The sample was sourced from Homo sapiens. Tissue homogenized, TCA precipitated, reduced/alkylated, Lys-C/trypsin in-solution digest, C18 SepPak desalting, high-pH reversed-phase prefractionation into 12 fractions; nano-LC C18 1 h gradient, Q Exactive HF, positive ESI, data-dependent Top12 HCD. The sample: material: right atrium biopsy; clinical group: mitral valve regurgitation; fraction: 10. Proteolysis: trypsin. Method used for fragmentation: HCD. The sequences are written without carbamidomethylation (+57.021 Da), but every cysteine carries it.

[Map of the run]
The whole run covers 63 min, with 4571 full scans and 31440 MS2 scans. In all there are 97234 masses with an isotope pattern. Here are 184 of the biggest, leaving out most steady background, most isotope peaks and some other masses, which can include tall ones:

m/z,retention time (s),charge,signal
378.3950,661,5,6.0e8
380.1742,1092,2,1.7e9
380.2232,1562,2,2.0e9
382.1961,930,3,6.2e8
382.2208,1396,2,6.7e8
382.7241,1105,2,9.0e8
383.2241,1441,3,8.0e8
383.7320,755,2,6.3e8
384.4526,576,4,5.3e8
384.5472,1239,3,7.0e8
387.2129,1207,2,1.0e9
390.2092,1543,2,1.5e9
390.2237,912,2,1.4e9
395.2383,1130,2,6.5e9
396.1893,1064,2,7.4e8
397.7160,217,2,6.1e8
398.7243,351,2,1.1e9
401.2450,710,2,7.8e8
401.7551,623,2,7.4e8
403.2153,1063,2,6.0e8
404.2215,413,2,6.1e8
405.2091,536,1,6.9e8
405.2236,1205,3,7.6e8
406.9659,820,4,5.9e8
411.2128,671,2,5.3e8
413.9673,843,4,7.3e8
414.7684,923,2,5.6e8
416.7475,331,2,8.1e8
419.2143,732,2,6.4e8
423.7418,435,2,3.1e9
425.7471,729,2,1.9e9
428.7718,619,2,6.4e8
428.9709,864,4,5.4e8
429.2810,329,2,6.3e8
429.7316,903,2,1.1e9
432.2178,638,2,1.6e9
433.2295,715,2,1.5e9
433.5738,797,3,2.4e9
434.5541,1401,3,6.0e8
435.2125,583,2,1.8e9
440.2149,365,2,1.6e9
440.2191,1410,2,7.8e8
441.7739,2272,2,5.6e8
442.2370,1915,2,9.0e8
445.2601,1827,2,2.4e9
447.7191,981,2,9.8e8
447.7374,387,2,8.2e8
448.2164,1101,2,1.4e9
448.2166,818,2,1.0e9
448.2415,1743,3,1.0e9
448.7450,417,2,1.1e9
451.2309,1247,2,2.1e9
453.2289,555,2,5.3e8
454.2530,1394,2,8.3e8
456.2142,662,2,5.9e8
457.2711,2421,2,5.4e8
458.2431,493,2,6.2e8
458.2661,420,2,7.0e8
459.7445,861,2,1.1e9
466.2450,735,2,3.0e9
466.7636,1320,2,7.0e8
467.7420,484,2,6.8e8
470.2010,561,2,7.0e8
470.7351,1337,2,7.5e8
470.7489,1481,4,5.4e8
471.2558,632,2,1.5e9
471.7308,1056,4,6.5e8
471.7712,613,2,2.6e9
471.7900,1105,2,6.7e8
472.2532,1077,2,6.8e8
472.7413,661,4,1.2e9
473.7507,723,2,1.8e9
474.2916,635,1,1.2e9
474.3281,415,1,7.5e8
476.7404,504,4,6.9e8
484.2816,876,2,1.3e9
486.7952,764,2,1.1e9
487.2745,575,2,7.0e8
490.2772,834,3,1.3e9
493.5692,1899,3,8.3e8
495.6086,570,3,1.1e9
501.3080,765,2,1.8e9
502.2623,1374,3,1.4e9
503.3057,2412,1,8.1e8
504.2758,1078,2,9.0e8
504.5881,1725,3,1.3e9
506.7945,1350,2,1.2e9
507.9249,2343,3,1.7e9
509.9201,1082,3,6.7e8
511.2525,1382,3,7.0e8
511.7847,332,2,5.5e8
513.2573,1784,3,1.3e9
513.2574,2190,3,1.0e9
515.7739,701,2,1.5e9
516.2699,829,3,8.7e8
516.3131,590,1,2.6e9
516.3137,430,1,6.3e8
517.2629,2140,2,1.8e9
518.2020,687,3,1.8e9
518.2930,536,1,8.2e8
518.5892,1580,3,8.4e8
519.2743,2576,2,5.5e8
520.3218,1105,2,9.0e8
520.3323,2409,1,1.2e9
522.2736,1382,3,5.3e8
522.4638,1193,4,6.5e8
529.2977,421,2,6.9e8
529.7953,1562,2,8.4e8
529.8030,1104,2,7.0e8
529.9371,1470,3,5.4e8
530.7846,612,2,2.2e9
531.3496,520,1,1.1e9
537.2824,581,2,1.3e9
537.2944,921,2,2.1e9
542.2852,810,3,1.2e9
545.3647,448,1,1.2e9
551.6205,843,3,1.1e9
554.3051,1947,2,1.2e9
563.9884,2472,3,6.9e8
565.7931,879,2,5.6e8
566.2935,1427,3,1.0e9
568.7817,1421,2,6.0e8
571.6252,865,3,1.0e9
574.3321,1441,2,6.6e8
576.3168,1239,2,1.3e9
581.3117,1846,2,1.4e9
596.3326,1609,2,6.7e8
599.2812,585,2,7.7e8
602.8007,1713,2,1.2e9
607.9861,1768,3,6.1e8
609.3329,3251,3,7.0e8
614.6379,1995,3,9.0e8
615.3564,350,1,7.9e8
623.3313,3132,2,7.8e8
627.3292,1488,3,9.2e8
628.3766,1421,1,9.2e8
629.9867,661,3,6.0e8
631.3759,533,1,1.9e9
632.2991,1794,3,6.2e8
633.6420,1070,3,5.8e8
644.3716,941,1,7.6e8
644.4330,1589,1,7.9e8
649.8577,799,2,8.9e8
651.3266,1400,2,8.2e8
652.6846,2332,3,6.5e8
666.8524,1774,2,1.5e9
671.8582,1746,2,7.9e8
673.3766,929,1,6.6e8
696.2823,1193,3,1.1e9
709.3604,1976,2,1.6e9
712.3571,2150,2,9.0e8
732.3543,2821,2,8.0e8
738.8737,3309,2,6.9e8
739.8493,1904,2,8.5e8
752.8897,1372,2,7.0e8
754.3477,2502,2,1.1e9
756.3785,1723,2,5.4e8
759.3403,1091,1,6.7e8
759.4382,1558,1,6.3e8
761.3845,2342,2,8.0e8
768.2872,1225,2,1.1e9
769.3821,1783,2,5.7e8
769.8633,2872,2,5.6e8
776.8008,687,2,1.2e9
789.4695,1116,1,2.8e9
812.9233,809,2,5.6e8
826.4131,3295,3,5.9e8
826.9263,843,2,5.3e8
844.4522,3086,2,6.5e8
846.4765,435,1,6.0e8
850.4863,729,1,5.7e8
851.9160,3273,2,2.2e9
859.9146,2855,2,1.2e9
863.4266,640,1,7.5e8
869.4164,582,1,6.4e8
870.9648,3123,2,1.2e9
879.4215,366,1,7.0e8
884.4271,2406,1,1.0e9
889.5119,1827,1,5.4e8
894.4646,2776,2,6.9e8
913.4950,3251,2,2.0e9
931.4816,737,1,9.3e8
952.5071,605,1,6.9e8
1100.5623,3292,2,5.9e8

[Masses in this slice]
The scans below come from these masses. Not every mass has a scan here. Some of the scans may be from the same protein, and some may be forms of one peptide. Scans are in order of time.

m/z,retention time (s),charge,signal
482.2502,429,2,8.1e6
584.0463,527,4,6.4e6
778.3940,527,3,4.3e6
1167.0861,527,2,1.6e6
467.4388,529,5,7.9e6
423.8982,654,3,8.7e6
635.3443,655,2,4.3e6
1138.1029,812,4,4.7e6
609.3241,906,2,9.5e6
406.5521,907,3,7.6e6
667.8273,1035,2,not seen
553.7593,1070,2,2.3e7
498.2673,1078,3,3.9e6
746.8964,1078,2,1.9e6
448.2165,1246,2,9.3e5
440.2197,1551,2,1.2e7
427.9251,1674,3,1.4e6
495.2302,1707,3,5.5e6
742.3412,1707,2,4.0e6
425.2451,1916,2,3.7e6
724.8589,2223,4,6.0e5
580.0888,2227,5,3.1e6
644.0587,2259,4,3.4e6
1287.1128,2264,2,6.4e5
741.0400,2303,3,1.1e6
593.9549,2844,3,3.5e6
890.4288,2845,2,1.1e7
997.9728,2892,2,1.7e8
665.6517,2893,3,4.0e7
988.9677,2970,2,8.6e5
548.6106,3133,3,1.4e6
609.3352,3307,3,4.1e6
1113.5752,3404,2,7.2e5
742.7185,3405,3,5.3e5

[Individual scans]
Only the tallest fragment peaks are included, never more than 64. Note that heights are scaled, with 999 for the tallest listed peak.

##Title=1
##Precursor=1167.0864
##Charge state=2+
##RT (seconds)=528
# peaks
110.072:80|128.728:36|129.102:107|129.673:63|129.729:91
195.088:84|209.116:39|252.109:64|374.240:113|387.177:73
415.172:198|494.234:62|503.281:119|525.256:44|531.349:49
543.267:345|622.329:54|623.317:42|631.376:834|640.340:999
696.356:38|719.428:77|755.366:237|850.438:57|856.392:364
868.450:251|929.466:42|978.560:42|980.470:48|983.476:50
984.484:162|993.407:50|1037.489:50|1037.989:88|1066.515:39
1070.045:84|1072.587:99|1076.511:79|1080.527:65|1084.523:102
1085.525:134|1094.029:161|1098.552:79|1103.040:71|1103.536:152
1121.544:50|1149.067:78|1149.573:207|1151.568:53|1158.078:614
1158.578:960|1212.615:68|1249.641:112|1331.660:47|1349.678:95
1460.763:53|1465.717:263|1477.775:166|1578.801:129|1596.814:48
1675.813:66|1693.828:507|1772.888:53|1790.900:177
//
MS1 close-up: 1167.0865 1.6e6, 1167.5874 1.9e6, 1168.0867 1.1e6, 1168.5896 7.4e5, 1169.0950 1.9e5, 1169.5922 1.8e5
Plausible peptides:
1) HGGYKPTDKHKTDLN[+0.9840]HENLK | confident
Source protein: Creatine kinase M-type (CKM, P06732)
Marked peaks: 374.240 = y3 | 503.281 = y4 | 640.340 = y5 | 755.366 = y6 | 868.450 = y7 | 983.476 = y8 | 1084.523 = y9 | 1212.615 = y10 | 1349.678 = y11 | 1477.775 = y12 | 1790.900 = y15 | 1070.045 = y18 2+ | 1098.552 = y19 2+ | 195.088 = b2 | 252.109 = b3 | 415.172 = b4 | 543.267 = b5 | 856.392 = b8 | 984.484 = b9 | 1121.544 = b10 | 1249.641 = b11 | 1465.717 = b13 | 1578.801 = b14 | 1693.828 = b15 | 980.470 = b17 2+ | 1037.489 = b18 2+ | 1094.029 = b19 2+ | 129.102 = y1-H2O | 622.329 = y5-H2O | 623.317 = y5-NH3 | 850.438 = y7-H2O | 1066.515 = y9-H2O | 1331.660 = y11-H2O | 1772.888 = y15-H2O | 525.256 = b5-H2O | 1103.536 = b10-H2O | 1675.813 = b15-H2O | 1085.525 = b19-NH3 2+ | 387.177 = a4 | 1158.078 = parent-H2O 2+ | 1158.578 = parent-NH3 2+ | 494.234 = internal-HENL | 110.072 = imm. H | 1037.989 = b18 2+ isotope

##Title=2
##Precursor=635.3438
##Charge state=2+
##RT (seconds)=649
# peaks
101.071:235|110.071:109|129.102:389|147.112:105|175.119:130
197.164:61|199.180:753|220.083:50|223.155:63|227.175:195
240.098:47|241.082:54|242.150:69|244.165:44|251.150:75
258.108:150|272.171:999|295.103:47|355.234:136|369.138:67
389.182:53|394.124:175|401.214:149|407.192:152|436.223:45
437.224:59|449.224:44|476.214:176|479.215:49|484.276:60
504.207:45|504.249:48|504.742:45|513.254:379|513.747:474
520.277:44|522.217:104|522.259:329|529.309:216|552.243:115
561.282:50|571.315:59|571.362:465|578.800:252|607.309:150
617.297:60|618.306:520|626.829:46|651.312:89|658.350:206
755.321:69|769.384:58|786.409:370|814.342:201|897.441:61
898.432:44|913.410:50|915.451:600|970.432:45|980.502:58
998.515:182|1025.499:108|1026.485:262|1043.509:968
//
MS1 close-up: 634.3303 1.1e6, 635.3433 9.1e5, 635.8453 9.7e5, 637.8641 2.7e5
Plausible peptides:
1) LIQEQEKEPR | confident
Source protein: Atrial natriuretic peptide-converting enzyme (CORIN, Q9Y5Q5)
Marked peaks: 175.119 = y1 | 272.171 = y2 | 401.214 = y3 | 529.309 = y4 | 658.350 = y5 | 786.409 = y6 | 915.451 = y7 | 1043.509 = y8 | 522.259 = y8 2+ | 578.800 = y9 2+ | 227.175 = b2 | 355.234 = b3 | 484.276 = b4 | 998.515 = b8 | 769.384 = y6-NH3 | 897.441 = y7-H2O | 898.432 = y7-NH3 | 449.224 = y7-H2O 2+ | 1025.499 = y8-H2O | 1026.485 = y8-NH3 | 513.254 = y8-H2O 2+ | 513.747 = y8-NH3 2+ | 980.502 = b8-H2O | 199.180 = a2 | 626.829 = parent-NH3 2+ | 240.098 = internal-QE-H2O | 242.150 = internal-IQ | 258.108 = internal-QE | 101.071 = imm. Q

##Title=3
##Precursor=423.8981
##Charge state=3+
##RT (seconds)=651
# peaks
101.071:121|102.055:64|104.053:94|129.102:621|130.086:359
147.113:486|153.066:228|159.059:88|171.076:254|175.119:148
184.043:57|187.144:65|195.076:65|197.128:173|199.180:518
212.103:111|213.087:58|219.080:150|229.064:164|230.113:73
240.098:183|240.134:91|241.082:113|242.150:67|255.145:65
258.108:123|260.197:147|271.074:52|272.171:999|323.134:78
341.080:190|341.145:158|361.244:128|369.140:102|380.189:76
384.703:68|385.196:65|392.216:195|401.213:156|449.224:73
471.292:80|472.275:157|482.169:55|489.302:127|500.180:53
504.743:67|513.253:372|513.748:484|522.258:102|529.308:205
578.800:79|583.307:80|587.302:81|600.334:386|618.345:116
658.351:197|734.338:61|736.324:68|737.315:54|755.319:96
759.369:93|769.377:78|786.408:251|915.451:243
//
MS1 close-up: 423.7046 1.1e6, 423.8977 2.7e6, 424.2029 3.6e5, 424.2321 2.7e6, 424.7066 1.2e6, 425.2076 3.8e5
Same neutral mass as scan 2, at another charge and at about the same time. The peaks in common include that scan's y2, y3, y4, y5, y6, y7, y8 2+ and y9 2+.
Plausible peptides:
1) LIQEQEKEPR | confident
Source protein: Atrial natriuretic peptide-converting enzyme (CORIN, Q9Y5Q5)
Marked peaks: 175.119 = y1 | 272.171 = y2 | 401.213 = y3 | 529.308 = y4 | 658.351 = y5 | 786.408 = y6 | 915.451 = y7 | 522.258 = y8 2+ | 578.800 = y9 2+ | 255.145 = y2-NH3 | 769.377 = y6-NH3 | 384.703 = y6-H2O 2+ | 385.196 = y6-NH3 2+ | 449.224 = y7-H2O 2+ | 513.253 = y8-H2O 2+ | 513.748 = y8-NH3 2+ | 199.180 = a2 | 101.071 = imm. Q | 102.055 = imm. E

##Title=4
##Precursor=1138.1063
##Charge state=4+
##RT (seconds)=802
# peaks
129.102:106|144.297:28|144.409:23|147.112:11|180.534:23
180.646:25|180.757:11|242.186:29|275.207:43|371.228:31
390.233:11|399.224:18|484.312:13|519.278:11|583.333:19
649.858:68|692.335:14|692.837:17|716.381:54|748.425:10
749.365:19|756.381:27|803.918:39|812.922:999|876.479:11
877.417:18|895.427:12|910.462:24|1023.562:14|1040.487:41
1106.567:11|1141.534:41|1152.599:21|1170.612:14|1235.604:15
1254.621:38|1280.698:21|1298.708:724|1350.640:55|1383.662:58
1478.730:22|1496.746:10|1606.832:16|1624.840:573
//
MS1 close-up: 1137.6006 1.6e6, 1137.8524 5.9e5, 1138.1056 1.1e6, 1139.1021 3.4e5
Plausible peptides: unassigned

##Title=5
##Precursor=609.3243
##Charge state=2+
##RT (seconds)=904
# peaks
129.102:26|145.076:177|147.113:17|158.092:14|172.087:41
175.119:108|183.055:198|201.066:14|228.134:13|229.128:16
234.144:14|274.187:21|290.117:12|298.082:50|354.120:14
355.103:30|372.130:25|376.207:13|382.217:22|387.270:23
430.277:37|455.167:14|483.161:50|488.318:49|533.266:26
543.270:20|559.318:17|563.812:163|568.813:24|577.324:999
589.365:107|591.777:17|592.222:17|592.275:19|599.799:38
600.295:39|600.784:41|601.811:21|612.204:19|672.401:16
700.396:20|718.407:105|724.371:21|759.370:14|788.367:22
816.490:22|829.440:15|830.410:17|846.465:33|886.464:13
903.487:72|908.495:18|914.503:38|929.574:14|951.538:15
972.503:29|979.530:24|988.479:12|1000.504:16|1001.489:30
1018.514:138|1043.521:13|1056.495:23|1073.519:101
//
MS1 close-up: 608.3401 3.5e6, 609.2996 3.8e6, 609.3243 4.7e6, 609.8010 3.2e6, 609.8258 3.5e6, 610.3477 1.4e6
Plausible peptides:
1) M[+15.9949]RNQLELAAR | fairly confident
Source protein: Mitochondrial inner membrane protein OXA1L (OXA1L, Q15070)
Marked peaks: 175.119 = y1 | 430.277 = y4 | 559.318 = y5 | 672.401 = y6 | 914.503 = y8 | 788.367 = b6 | 972.503 = b8 | 1043.521 = b9 | 158.092 = y1-NH3 | 229.128 = y2-NH3 | 724.371 = b6-CH4SO | 908.495 = b8-CH4SO | 979.530 = b9-CH4SO | 577.324 = parent-CH4SO 2+

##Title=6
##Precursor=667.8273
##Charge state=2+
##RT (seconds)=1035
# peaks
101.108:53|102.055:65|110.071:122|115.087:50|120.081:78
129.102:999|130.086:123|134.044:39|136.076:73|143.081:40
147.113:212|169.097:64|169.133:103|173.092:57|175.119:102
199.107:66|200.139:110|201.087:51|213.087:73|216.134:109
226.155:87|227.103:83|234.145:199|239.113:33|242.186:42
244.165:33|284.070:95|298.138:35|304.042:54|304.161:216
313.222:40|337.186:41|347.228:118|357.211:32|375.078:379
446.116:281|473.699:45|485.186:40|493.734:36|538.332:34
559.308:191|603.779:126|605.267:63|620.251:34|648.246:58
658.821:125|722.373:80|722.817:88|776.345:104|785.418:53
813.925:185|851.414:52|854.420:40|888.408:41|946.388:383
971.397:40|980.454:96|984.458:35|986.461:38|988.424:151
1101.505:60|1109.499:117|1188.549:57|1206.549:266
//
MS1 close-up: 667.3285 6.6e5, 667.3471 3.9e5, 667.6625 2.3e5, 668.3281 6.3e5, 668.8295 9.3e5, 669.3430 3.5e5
Plausible peptides:
1) KPEEEYPDLSK | confident
Source protein: Creatine kinase M-type (CKM, P06732)
Marked peaks: 147.113 = y1 | 234.145 = y2 | 347.228 = y3 | 559.308 = y5 | 722.373 = y6 | 851.414 = y7 | 980.454 = y8 | 1109.499 = y9 | 1206.549 = y10 | 603.779 = y10 2+ | 226.155 = b2 | 776.345 = b6 | 988.424 = b8 | 1101.505 = b9 | 1188.549 = b10 | 129.102 = y1-H2O | 130.086 = y1-NH3 | 216.134 = y2-H2O | 337.186 = b3-H2O | 298.138 = b5-H2O 2+ | 971.397 = b8-NH3 | 101.108 = a1 | 658.821 = parent-H2O 2+ | 485.186 = internal-PEEE | 648.246 = internal-PEEEY | 102.055 = imm. E | 136.076 = imm. Y

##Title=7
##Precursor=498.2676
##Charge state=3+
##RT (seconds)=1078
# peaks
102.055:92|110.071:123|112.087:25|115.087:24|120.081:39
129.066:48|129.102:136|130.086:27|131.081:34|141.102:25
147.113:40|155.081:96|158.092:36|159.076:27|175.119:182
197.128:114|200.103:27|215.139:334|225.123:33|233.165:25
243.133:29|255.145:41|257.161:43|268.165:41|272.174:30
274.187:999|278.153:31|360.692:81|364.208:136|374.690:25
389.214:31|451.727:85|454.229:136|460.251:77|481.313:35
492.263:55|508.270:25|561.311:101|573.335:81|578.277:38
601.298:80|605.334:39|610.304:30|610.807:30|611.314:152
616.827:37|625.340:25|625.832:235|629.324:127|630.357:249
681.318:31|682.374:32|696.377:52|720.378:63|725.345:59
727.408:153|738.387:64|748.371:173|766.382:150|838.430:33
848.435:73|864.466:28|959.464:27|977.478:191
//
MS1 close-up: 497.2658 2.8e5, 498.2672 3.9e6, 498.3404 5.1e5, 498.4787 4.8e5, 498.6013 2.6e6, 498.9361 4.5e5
Plausible peptides:
1) EIETRHPGLADVR | confident
Source protein: Molybdopterin synthase sulfur carrier subunit (MOCS2, O96033)
Marked peaks: 175.119 = y1 | 274.187 = y2 | 389.214 = y3 | 460.251 = y4 | 573.335 = y5 | 630.357 = y6 | 727.408 = y7 | 364.208 = y7 2+ | 864.466 = y8 | 561.311 = y10 2+ | 625.832 = y11 2+ | 682.374 = y12 2+ | 243.133 = b2 | 629.324 = b5 | 766.382 = b6 | 610.304 = b11 2+ | 158.092 = y1-NH3 | 257.161 = y2-NH3 | 616.827 = y11-H2O 2+ | 225.123 = b2-H2O | 611.314 = b5-H2O | 748.371 = b6-H2O | 374.690 = b6-H2O 2+ | 451.727 = b8-H2O 2+ | 508.270 = b9-H2O 2+ | 601.298 = b11-H2O 2+ | 102.055 = a1 | 215.139 = a2 | 738.387 = a6 | 492.263 = parent-H2O 3+ | 155.081 = internal-PG | 268.165 = internal-PGL | 454.229 = internal-PGLAD | 110.071 = imm. H | 112.087 = imm. R-NH3 | 610.807 = b11 2+ isotope

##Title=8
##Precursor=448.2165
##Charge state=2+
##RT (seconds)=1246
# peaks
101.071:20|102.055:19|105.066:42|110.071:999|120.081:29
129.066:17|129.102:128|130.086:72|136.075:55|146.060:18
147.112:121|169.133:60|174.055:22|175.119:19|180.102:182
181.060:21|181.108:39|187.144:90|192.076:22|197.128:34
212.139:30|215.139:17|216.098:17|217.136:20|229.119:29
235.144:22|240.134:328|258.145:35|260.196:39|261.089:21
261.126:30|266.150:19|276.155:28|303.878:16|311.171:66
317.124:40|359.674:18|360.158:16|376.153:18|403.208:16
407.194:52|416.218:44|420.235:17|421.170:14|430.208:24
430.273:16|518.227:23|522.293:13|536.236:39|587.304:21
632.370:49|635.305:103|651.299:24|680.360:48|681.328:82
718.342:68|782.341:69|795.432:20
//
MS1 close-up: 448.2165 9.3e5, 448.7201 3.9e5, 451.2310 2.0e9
Plausible peptides:
1) LM[+15.9949]VEMEK | confident
Source protein: Creatine kinase M-type (CKM, P06732)
Marked peaks: 147.112 = y1 | 276.155 = y2 | 407.194 = y3 | 536.236 = y4 | 635.305 = y5 | 782.341 = y6 | 261.126 = b2 | 129.102 = y1-H2O | 130.086 = y1-NH3 | 258.145 = y2-H2O | 518.227 = y4-H2O | 718.342 = y6-CH4SO | 197.128 = b2-CH4SO | 416.218 = parent-CH4SO 2+ | 102.055 = imm. E

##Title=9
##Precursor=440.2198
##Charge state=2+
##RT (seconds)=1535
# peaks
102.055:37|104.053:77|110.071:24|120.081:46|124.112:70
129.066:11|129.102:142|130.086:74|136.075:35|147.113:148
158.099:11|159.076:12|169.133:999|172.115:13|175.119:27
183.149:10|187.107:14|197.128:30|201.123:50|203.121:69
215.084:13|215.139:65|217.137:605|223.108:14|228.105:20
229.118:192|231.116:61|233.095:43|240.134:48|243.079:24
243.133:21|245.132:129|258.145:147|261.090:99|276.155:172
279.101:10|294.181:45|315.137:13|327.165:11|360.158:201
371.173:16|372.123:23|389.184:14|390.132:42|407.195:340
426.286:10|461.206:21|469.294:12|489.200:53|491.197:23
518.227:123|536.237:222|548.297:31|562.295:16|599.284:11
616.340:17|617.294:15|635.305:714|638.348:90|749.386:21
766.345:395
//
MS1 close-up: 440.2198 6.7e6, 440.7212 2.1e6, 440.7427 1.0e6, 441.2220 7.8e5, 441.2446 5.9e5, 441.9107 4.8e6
Relative to scan 8, this peptide measures about 15.99 Da lighter. The peaks in common include scan 8's y1, y2, y3, y4 and y5. Moved by the same mass: scan 8's b2 to 245.132, y6 to 766.345.
Plausible peptides:
1) LMVEMEK | confident
Source protein: Creatine kinase M-type (CKM, P06732)
Marked peaks: 147.113 = y1 | 276.155 = y2 | 407.195 = y3 | 536.237 = y4 | 635.305 = y5 | 766.345 = y6 | 245.132 = b2 | 129.102 = y1-H2O | 130.086 = y1-NH3 | 258.145 = y2-H2O | 389.184 = y3-H2O | 518.227 = y4-H2O | 617.294 = y5-H2O | 217.137 = a2 | 201.123 = internal-VE-CO | 203.121 = internal-MV-CO | 229.118 = internal-VE | 231.116 = internal-MV | 233.095 = internal-EM-CO | 243.079 = internal-EM-H2O | 261.090 = internal-EM | 360.158 = internal-MVE | 372.123 = internal-EME-H2O | 390.132 = internal-EME | 489.200 = internal-VEME | 491.197 = internal-MVEM | 102.055 = imm. E | 104.053 = imm. M

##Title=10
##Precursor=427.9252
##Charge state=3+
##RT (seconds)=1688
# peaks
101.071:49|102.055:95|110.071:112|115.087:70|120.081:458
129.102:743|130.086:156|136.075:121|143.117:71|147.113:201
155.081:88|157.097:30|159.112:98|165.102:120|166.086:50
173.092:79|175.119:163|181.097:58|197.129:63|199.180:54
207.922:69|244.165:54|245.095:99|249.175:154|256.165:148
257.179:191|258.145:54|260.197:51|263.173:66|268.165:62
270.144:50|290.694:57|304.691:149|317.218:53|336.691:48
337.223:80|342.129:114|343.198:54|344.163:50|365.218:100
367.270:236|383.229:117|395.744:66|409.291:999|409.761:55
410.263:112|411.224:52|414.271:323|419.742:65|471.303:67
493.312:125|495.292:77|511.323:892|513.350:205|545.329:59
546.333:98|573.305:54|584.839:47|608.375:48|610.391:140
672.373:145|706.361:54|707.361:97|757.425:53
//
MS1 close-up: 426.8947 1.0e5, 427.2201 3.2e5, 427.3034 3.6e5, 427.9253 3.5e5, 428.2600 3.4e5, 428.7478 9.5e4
Plausible peptides:
1) LKSVPM[+15.9949]VPPGIK | confident
Source protein: Lumican (LUM, P51884)
Marked peaks: 147.113 = y1 | 260.197 = y2 | 317.218 = y3 | 159.112 = y3 2+ | 414.271 = y4 | 511.323 = y5 | 256.165 = y5 2+ | 610.391 = y6 | 757.425 = y7 | 584.839 = y11 2+ | 263.173 = b5 2+ | 672.373 = b6 | 336.691 = b6 2+ | 129.102 = y1-H2O | 130.086 = y1-NH3 | 608.375 = b6-CH4SO | 268.165 = internal-PGI | 344.163 = internal-VPM[+15.9949] | 365.218 = internal-PPGI

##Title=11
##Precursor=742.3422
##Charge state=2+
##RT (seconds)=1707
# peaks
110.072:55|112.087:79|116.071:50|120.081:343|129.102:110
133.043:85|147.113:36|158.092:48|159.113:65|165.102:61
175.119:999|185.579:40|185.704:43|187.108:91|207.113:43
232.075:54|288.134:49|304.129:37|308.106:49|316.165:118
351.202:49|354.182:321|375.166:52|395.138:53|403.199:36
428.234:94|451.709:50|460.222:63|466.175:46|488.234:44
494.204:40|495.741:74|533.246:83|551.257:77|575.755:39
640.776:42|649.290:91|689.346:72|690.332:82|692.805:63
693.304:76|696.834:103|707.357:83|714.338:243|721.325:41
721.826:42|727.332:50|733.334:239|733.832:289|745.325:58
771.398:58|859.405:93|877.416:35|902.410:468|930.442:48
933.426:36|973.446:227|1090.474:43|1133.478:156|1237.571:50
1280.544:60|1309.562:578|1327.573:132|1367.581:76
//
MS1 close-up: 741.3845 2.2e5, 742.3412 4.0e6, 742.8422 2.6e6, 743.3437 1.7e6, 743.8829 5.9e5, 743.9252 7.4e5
Plausible peptides:
1) VSFCAPDRNFDR | confident
Source protein: Protein numb homolog (NUMB, P49757)
Marked peaks: 175.119 = y1 | 551.257 = y4 | 707.357 = y5 | 460.222 = y7 2+ | 495.741 = y8 2+ | 575.755 = y9 2+ | 649.290 = y10 2+ | 692.805 = y11 2+ | 187.108 = b2 | 494.204 = b4 | 933.426 = b8 | 1309.562 = b11 | 158.092 = y1-NH3 | 533.246 = y4-H2O | 689.346 = y5-H2O | 690.332 = y5-NH3 | 902.410 = y7-NH3 | 451.709 = y7-NH3 2+ | 973.446 = y8-NH3 | 1133.478 = y9-NH3 | 1280.544 = y10-NH3 | 640.776 = y10-NH3 2+ | 1367.581 = y11-NH3 | 316.165 = b3-H2O | 159.113 = a2 | 733.334 = parent-H2O 2+ | 733.832 = parent-NH3 2+ | 232.075 = internal-CA | 308.106 = internal-FC | 395.138 = internal-SFC | 466.175 = internal-SFCA | 745.325 = internal-PDRNFD | 112.087 = imm. R-NH3 | 120.081 = imm. F | 133.043 = imm. C(cam) | 693.304 = y11 2+ isotope

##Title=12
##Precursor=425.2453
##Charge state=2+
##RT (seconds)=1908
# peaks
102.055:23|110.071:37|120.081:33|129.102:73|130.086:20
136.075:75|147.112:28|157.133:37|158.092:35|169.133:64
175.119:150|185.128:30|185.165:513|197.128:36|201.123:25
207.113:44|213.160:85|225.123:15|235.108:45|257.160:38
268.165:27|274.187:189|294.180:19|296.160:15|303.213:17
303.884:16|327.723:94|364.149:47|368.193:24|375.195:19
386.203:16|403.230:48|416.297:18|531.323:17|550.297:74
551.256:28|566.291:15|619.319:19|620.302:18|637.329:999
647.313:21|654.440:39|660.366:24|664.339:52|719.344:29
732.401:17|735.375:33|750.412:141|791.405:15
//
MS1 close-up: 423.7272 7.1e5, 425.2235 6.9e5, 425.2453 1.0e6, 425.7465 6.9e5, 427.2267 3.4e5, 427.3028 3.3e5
Plausible peptides:
1) VISFEVR | confident
Source protein: tRNA (adenine(58)-N(1))-methyltransferase, mitochondrial (TRMT61B, Q9BVS5)
Marked peaks: 175.119 = y1 | 274.187 = y2 | 403.230 = y3 | 550.297 = y4 | 637.329 = y5 | 750.412 = y6 | 213.160 = b2 | 158.092 = y1-NH3 | 257.160 = y2-NH3 | 386.203 = y3-NH3 | 619.319 = y5-H2O | 620.302 = y5-NH3 | 732.401 = y6-H2O | 185.165 = a2 | 201.123 = internal-IS | 207.113 = internal-SF-CO | 235.108 = internal-SF | 364.149 = internal-SFE | 102.055 = imm. E | 120.081 = imm. F

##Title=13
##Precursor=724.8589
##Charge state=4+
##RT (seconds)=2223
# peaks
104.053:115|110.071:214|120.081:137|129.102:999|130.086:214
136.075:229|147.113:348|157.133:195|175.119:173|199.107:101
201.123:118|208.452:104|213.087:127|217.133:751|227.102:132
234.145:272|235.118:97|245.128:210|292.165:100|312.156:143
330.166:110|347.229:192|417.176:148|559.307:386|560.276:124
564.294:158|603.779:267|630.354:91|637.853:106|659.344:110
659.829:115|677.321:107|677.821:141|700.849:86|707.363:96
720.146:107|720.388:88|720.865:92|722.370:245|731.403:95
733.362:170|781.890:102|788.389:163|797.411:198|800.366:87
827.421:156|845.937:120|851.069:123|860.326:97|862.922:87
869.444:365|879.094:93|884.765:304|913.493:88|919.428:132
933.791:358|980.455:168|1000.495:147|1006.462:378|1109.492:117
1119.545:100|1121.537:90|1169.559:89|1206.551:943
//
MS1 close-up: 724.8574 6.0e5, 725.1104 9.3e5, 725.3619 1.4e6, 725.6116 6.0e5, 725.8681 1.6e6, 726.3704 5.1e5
Relative to scan 6, this peptide measures about 1561.77 Da heavier. Shared peaks include scan 6's y2, y3, y5, y6, y8, y9, y10 and y10 2+.
Plausible peptides:
1) PFGN[+0.9840]THNKFKLNYKPEEEYPDLSK | fairly confident
2) PFGNTHN[+0.9840]KFKLNYKPEEEYPDLSK | doubtful
Source protein: Creatine kinase M-type (CKM, P06732)
Marked peaks (top candidate): 147.113 = y1 | 234.145 = y2 | 347.229 = y3 | 559.307 = y5 | 722.370 = y6 | 980.455 = y8 | 1109.492 = y9 | 1206.551 = y10 | 603.779 = y10 2+ | 862.922 = y14 2+ | 1000.495 = y16 2+ | 827.421 = y20 3+ | 884.765 = y22 3+ | 933.791 = y23 3+ | 245.128 = b2 | 417.176 = b4 | 781.890 = b13 2+ | 845.937 = b14 2+ | 564.294 = b14 3+ | 1169.559 = b19 2+ | 129.102 = y1-H2O | 130.086 = y1-NH3 | 217.133 = a2 | 199.107 = internal-PE-CO | 201.123 = internal-LS | 213.087 = internal-PD | 227.102 = internal-PE | 292.165 = internal-YK | 110.071 = imm. H | 120.081 = imm. F | 136.075 = imm. Y

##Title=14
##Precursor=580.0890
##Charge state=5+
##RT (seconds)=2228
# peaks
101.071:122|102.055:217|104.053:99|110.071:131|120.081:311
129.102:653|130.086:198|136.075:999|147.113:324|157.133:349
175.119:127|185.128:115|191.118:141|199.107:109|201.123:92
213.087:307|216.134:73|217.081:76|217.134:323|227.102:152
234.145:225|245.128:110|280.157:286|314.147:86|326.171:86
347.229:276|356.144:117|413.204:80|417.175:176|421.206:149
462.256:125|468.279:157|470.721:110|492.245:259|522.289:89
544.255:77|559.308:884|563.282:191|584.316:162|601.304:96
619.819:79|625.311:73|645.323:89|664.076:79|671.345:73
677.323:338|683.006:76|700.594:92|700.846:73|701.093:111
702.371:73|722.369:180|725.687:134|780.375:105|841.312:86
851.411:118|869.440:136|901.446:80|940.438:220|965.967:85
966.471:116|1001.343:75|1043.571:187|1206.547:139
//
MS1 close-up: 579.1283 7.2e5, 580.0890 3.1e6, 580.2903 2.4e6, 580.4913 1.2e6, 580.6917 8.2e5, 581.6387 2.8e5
Same neutral mass as scan 13, in a different charge state and at about the same time. Recurring here: that scan's b2, b4, y1, y2, y3, y5, y6 and y10.
Plausible peptides:
1) PFGN[+0.9840]THNKFKLNYKPEEEYPDLSK | tentative
2) PFGNTHN[+0.9840]KFKLNYKPEEEYPDLSK | doubtful
3) PFGNTHNKFKLN[+0.9840]YKPEEEYPDLSK | doubtful
Source protein: Creatine kinase M-type (CKM, P06732)
Marked peaks (top candidate): 147.113 = y1 | 234.145 = y2 | 347.229 = y3 | 462.256 = y4 | 559.308 = y5 | 280.157 = y5 2+ | 722.369 = y6 | 851.411 = y7 | 1206.547 = y10 | 245.128 = b2 | 417.175 = b4 | 725.687 = b18 3+ | 129.102 = y1-H2O | 130.086 = y1-NH3 | 216.134 = y2-H2O | 217.134 = a2 | 199.107 = internal-PE-CO | 201.123 = internal-LS | 213.087 = internal-PD | 217.081 = internal-N[+0.9840]T | 227.102 = internal-PE | 326.171 = internal-PDL | 356.144 = internal-PEE | 413.204 = internal-PDLS | 102.055 = imm. E | 110.071 = imm. H | 120.081 = imm. F | 136.075 = imm. Y

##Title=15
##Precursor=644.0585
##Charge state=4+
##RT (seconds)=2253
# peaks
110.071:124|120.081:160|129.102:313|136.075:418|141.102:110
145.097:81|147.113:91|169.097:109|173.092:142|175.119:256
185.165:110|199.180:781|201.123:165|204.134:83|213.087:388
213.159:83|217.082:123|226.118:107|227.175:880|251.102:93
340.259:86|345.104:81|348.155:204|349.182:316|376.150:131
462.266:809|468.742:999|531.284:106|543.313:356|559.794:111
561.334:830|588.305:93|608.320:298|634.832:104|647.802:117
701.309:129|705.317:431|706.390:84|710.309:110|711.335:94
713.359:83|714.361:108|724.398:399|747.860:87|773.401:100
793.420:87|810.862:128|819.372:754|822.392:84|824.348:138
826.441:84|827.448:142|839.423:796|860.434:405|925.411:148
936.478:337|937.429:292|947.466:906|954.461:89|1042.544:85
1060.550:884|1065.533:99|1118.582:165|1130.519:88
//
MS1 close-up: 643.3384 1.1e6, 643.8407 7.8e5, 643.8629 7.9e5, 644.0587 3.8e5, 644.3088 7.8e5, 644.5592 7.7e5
Plausible peptides:
1) TDLNHENLKGGDDLDPN[+0.9840]YVLSSR | confident
Source protein: Creatine kinase M-type (CKM, P06732)
Marked peaks: 175.119 = y1 | 349.182 = y3 | 462.266 = y4 | 561.334 = y5 | 724.398 = y6 | 839.423 = y7 | 936.478 = y8 | 468.742 = y8 2+ | 217.082 = b2 | 710.309 = b6 | 824.348 = b7 | 937.429 = b8 | 1065.533 = b9 | 647.802 = b12 2+ | 705.317 = b13 2+ | 819.372 = b15 2+ | 925.411 = b17 2+ | 706.390 = y6-H2O | 822.392 = y7-NH3 | 810.862 = b15-NH3 2+ | 185.165 = internal-VL-CO | 201.123 = internal-LS | 213.087 = internal-DP | 213.159 = internal-VL | 345.104 = internal-GGDD | 376.150 = internal-PN[+0.9840]Y | 588.305 = internal-PN[+0.9840]YVL | 110.071 = imm. H | 136.075 = imm. Y

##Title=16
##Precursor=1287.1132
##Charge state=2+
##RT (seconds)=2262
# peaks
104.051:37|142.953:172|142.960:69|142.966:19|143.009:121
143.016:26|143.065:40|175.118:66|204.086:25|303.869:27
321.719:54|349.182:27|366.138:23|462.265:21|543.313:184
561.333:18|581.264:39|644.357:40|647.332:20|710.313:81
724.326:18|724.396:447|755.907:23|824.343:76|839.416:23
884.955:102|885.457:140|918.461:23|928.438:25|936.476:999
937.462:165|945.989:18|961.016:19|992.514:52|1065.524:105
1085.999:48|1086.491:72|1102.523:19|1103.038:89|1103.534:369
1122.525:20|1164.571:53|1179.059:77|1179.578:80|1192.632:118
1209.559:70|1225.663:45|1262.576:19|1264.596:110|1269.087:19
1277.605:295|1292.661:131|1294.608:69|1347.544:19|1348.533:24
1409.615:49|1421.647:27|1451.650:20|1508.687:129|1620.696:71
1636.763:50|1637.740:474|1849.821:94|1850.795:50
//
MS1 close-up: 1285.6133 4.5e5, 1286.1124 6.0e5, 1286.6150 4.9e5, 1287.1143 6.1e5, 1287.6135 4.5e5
The same neutral mass as scan 15, in a different charge state and at about the same time. The peaks in common include scan 15's b9, y1, y3, y4, y5, y6, y7 and y8.
Plausible peptides:
1) TDLNHENLKGGDDLDPN[+0.9840]YVLSSR | confident
Source protein: Creatine kinase M-type (CKM, P06732)
Marked peaks: 175.118 = y1 | 349.182 = y3 | 462.265 = y4 | 561.333 = y5 | 724.396 = y6 | 839.416 = y7 | 936.476 = y8 | 1164.571 = y10 | 1451.650 = y13 | 1508.687 = y14 | 1636.763 = y15 | 1122.525 = y20 2+ | 1179.059 = y21 2+ | 581.264 = b5 | 710.313 = b6 | 824.343 = b7 | 1065.524 = b9 | 1179.578 = b11 | 1294.608 = b12 | 1409.615 = b13 | 1637.740 = b15 | 1849.821 = b17 | 918.461 = y8-H2O | 1262.576 = y11-NH3 | 1620.696 = b15-NH3

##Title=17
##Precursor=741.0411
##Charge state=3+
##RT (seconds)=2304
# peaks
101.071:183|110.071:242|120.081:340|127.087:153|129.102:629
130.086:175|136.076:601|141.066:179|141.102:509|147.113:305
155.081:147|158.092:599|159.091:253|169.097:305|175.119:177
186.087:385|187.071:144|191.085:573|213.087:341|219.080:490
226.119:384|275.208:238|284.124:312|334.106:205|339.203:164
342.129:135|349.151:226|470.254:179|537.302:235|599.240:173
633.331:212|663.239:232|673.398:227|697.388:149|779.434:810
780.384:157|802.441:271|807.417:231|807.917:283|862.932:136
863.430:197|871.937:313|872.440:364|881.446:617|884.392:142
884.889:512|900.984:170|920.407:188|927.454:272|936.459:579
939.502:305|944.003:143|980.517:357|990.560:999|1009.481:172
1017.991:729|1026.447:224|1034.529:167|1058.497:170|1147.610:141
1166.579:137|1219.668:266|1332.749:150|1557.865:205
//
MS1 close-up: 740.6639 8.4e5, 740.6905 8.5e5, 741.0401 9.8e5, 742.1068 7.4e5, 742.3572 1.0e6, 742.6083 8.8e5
Plausible peptides: not identified

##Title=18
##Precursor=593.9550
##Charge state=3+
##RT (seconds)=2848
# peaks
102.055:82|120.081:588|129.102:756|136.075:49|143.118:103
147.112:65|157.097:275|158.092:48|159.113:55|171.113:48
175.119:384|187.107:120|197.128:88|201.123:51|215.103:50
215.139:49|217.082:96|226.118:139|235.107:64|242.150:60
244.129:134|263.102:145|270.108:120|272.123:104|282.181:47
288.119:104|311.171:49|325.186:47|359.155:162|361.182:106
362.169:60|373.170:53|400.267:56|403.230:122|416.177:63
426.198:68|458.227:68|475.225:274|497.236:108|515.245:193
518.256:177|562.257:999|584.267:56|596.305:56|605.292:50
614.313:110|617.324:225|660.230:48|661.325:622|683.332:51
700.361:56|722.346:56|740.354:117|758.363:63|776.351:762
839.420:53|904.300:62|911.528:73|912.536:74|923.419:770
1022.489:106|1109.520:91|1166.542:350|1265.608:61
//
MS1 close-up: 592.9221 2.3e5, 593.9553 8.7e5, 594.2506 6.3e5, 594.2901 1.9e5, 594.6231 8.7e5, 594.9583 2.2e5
Plausible peptides:
1) GVDTAAVGSVFDVSNADR | confident
Source protein: Creatine kinase M-type (CKM, P06732)
Marked peaks: 175.119 = y1 | 361.182 = y3 | 475.225 = y4 | 562.257 = y5 | 661.325 = y6 | 776.351 = y7 | 923.419 = y8 | 1022.489 = y9 | 1109.520 = y10 | 1166.542 = y11 | 1265.608 = y12 | 157.097 = b2 | 272.123 = b3 | 373.170 = b4 | 515.245 = b6 | 614.313 = b7 | 758.363 = b9 | 158.092 = y1-NH3 | 426.198 = b5-H2O | 497.236 = b6-H2O | 596.305 = b7-H2O | 740.354 = b9-H2O | 839.420 = b10-H2O | 129.102 = a2 | 244.129 = a3 | 143.118 = internal-AV-CO | 159.113 = internal-SV-CO | 171.113 = internal-AV | 187.107 = internal-SV | 215.103 = internal-VD | 217.082 = internal-DT | 235.107 = internal-FD-CO | 242.150 = internal-AAV | 263.102 = internal-FD | 270.108 = internal-DTA-H2O | 288.119 = internal-DTA | 359.155 = internal-DTAA | 362.169 = internal-VFD | 416.177 = internal-DVSN | 120.081 = imm. F

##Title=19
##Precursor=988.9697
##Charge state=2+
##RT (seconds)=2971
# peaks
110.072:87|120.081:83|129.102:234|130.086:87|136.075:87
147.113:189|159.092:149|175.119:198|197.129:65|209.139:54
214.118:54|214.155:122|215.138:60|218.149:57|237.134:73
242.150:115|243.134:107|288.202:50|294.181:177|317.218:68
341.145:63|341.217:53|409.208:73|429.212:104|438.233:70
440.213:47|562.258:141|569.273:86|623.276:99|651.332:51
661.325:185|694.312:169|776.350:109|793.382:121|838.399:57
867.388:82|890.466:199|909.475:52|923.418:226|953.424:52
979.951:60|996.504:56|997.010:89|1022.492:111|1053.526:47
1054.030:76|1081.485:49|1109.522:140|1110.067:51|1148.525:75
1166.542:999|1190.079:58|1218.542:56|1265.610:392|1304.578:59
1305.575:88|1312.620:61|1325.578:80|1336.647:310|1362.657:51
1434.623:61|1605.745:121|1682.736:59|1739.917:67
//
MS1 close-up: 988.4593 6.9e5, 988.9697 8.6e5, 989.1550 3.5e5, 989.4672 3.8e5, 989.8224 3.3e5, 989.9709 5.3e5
Compared with scan 18, the neutral mass is about 197.08 Da heavier. Shared peaks include that scan's y5, y6, y7, y8, y9, y10, y11 and y12.
Plausible peptides:
1) GTGGVD[-18.0106]TAAVGSVFDVSNADR | tentative
2) GTGGVDT[-18.0106]AAVGSVFDVSNADR | doubtful
Source protein: Creatine kinase M-type (CKM, P06732)
Marked peaks (top candidate): 175.119 = y1 | 562.258 = y5 | 661.325 = y6 | 776.350 = y7 | 923.418 = y8 | 1022.492 = y9 | 1109.522 = y10 | 1166.542 = y11 | 1265.610 = y12 | 1336.647 = y13 | 1605.745 = y16 | 1148.525 = y11-H2O | 623.276 = b8-H2O | 694.312 = b9-H2O | 793.382 = b10-H2O | 214.118 = internal-GGV | 242.150 = internal-AAV | 341.145 = internal-D[-18.0106]TAA | 120.081 = imm. F

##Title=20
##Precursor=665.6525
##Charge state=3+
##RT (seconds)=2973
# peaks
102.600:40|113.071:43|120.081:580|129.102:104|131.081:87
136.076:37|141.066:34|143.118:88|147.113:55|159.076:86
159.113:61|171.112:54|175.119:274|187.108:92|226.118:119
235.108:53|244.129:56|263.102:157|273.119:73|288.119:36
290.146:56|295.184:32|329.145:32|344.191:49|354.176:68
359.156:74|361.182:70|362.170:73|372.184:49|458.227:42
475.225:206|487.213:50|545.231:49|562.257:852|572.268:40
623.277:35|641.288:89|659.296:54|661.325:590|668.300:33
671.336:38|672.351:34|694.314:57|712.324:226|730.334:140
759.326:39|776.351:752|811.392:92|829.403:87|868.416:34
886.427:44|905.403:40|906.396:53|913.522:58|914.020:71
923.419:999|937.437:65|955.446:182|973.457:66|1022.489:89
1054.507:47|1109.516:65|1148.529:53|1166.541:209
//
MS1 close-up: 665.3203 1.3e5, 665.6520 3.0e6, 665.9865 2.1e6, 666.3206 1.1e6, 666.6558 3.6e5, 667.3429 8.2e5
Relative to scan 18, this peptide measures about 215.09 Da heavier. The peaks in common include that scan's y4, y5, y6, y7, y8, y9, y10 and y11. Shifted by that mass: that scan's b2 to 372.184 (b5 here), b3 to 487.213 (b6 here), b6 to 730.334 (b9 here), b7 to 829.403 (b10 here), b9 to 973.457 (b12 here).
Plausible peptides:
1) GTGGVDTAAVGSVFDVSNADR | confident
Source protein: Creatine kinase M-type (CKM, P06732)
Marked peaks: 175.119 = y1 | 290.146 = y2 | 361.182 = y3 | 475.225 = y4 | 562.257 = y5 | 661.325 = y6 | 776.351 = y7 | 923.419 = y8 | 1022.489 = y9 | 1109.516 = y10 | 1166.541 = y11 | 159.076 = b2 | 273.119 = b4 | 372.184 = b5 | 487.213 = b6 | 659.296 = b8 | 730.334 = b9 | 829.403 = b10 | 886.427 = b11 | 973.457 = b12 | 545.231 = y5-NH3 | 759.326 = y7-NH3 | 905.403 = y8-H2O | 906.396 = y8-NH3 | 1148.529 = y11-H2O | 141.066 = b2-H2O | 354.176 = b5-H2O | 641.288 = b8-H2O | 712.324 = b9-H2O | 811.392 = b10-H2O | 868.416 = b11-H2O | 955.446 = b12-H2O | 1054.507 = b13-H2O | 131.081 = a2 | 344.191 = a5 | 143.118 = internal-AV-CO | 159.113 = internal-SV-CO | 171.112 = internal-AV | 187.108 = internal-SV | 226.118 = internal-TAA-H2O | 235.108 = internal-FD-CO | 244.129 = internal-TAA | 263.102 = internal-FD | 288.119 = internal-DTA | 329.145 = internal-GGVD | 359.156 = internal-DTAA | 362.170 = internal-VFD | 120.081 = imm. F

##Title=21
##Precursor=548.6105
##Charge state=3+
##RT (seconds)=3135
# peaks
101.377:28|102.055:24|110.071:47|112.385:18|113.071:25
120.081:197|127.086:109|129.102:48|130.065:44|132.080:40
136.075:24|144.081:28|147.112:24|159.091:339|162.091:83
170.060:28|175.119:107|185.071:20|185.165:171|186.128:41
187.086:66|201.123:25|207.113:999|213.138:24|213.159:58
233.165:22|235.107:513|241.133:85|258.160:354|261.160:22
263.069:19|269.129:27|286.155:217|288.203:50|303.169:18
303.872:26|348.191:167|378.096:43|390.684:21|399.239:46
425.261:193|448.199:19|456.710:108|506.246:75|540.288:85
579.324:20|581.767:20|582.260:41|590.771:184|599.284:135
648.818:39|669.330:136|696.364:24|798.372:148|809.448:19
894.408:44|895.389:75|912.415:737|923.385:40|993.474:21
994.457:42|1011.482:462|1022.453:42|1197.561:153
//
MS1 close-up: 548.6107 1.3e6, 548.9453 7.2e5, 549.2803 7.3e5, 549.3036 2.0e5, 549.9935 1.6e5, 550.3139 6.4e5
Plausible peptides:
1) SFLVWVNEEDHLR | confident
Source protein: Creatine kinase M-type (CKM, P06732)
Marked peaks: 175.119 = y1 | 288.203 = y2 | 425.261 = y3 | 540.288 = y4 | 669.330 = y5 | 798.372 = y6 | 912.415 = y7 | 456.710 = y7 2+ | 1011.482 = y8 | 506.246 = y8 2+ | 1197.561 = y9 | 599.284 = y9 2+ | 648.818 = y10 2+ | 235.107 = b2 | 348.191 = b3 | 390.684 = y6-H2O 2+ | 894.408 = y7-H2O | 895.389 = y7-NH3 | 448.199 = y7-NH3 2+ | 993.474 = y8-H2O | 994.457 = y8-NH3 | 590.771 = y9-NH3 2+ | 207.113 = a2 | 185.165 = internal-LV-CO | 213.159 = internal-LV | 233.165 = internal-FL-CO | 258.160 = internal-VW-CO | 261.160 = internal-FL | 286.155 = internal-VW | 399.239 = internal-LVW | 102.055 = imm. E | 110.071 = imm. H | 120.081 = imm. F | 159.091 = imm. W

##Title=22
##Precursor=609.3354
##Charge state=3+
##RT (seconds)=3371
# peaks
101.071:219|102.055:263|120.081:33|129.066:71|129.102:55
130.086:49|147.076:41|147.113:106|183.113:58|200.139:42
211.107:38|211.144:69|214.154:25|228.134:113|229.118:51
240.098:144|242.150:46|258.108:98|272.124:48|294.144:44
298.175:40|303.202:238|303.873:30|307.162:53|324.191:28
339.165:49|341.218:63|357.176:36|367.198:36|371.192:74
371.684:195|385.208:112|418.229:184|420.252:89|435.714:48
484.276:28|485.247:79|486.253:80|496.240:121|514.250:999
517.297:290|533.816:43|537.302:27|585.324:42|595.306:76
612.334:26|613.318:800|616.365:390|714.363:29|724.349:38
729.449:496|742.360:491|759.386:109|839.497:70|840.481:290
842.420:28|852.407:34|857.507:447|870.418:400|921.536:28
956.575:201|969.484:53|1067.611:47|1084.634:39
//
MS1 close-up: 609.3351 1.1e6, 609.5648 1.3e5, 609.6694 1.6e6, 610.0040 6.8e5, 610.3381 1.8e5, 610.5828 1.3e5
Plausible peptides: not identified

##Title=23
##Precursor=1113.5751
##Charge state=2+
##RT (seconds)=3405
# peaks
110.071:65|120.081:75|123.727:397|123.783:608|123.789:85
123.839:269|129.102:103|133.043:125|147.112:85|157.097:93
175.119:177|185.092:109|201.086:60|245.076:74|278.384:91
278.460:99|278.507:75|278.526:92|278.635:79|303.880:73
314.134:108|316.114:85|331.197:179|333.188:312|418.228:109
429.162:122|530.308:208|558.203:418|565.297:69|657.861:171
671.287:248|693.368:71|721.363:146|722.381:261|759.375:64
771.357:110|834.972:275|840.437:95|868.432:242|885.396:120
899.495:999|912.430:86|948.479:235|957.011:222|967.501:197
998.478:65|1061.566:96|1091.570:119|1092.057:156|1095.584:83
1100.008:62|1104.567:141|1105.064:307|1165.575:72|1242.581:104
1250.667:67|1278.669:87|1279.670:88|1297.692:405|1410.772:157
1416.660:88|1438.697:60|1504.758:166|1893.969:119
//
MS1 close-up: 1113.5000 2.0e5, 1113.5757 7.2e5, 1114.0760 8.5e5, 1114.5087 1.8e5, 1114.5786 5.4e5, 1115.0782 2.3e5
Plausible peptides:
1) [+42.0106]-AAEDELQLPRLPELFETGR | confident
Source protein: Immunoglobulin-binding protein 1 (IGBP1, P78318)
Marked peaks: 175.119 = y1 | 333.188 = y3 | 722.381 = y6 | 948.479 = y8 | 1061.566 = y9 | 657.861 = y11 2+ | 834.972 = y14 2+ | 899.495 = y15 2+ | 957.011 = y16 2+ | 185.092 = b2 | 314.134 = b3 | 429.162 = b4 | 558.203 = b5 | 671.287 = b6 | 912.430 = b8 | 1165.575 = b10 | 1278.669 = b11 | 1504.758 = b13 | 1893.969 = b16 | 1297.692 = y11-NH3 | 1410.772 = y12-NH3 | 157.097 = a2 | 1250.667 = a11 | 1104.567 = parent-H2O 2+ | 1105.064 = parent-NH3 2+ | 201.086 = internal-AE | 245.076 = internal-ED | 316.114 = internal-AED | 120.081 = imm. F | 1279.670 = b11 isotope

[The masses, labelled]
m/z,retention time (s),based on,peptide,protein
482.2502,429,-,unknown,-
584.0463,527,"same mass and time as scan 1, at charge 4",HGGYKPTDKHKTDLN[+0.9840]HENLK,CKM
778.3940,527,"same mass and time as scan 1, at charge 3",HGGYKPTDKHKTDLN[+0.9840]HENLK,CKM
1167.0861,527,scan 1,HGGYKPTDKHKTDLN[+0.9840]HENLK,CKM
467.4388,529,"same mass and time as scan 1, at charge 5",HGGYKPTDKHKTDLN[+0.9840]HENLK,CKM
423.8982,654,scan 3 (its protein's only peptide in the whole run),LIQEQEKEPR,CORIN (rests on one peptide)
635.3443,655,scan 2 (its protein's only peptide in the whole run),LIQEQEKEPR,CORIN (rests on one peptide)
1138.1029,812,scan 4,unknown,-
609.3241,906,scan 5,M[+15.9949]RNQLELAAR,OXA1L
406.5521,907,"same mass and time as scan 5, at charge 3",M[+15.9949]RNQLELAAR,OXA1L
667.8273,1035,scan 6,KPEEEYPDLSK,CKM
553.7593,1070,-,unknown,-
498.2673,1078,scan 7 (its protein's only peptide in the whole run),EIETRHPGLADVR,MOCS2 (rests on one peptide)
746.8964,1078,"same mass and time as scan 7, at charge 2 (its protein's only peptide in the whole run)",EIETRHPGLADVR,MOCS2 (rests on one peptide)
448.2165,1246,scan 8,LM[+15.9949]VEMEK,CKM
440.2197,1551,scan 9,LMVEMEK,CKM
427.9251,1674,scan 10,LKSVPM[+15.9949]VPPGIK,LUM
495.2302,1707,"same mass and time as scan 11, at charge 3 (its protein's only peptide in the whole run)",VSFCAPDRNFDR,NUMB (rests on one peptide)
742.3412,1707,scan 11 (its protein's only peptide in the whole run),VSFCAPDRNFDR,NUMB (rests on one peptide)
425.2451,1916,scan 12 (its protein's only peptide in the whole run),VISFEVR,TRMT61B (rests on one peptide)
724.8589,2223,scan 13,PFGN[+0.9840]THNKFKLNYKPEEEYPDLSK (site uncertain),CKM
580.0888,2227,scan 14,PFGN[+0.9840]THNKFKLNYKPEEEYPDLSK (site uncertain),CKM
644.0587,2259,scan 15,TDLNHENLKGGDDLDPN[+0.9840]YVLSSR,CKM
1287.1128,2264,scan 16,TDLNHENLKGGDDLDPN[+0.9840]YVLSSR,CKM
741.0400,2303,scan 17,unknown,-
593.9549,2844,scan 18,GVDTAAVGSVFDVSNADR,CKM
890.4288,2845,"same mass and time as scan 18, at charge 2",GVDTAAVGSVFDVSNADR,CKM
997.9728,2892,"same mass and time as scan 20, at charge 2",GTGGVDTAAVGSVFDVSNADR,CKM
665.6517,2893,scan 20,GTGGVDTAAVGSVFDVSNADR,CKM
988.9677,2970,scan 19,GTGGVD[-18.0106]TAAVGSVFDVSNADR (site uncertain),CKM
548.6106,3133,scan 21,SFLVWVNEEDHLR,CKM
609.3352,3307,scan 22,unknown,-
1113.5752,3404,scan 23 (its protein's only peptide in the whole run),[+42.0106]-AAEDELQLPRLPELFETGR,IGBP1 (rests on one peptide)
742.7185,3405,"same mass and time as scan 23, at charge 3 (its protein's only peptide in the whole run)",[+42.0106]-AAEDELQLPRLPELFETGR,IGBP1 (rests on one peptide)

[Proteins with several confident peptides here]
- Scans 1, 6, 8, 9, 13, 14, 15, 16, 18, 19, 20 and 21: 8 peptides of Creatine kinase M-type (CKM, P06732). These scans cover residues 2-25, 97-130, 224-236, 321-341 and 359-365 of its 381 residues.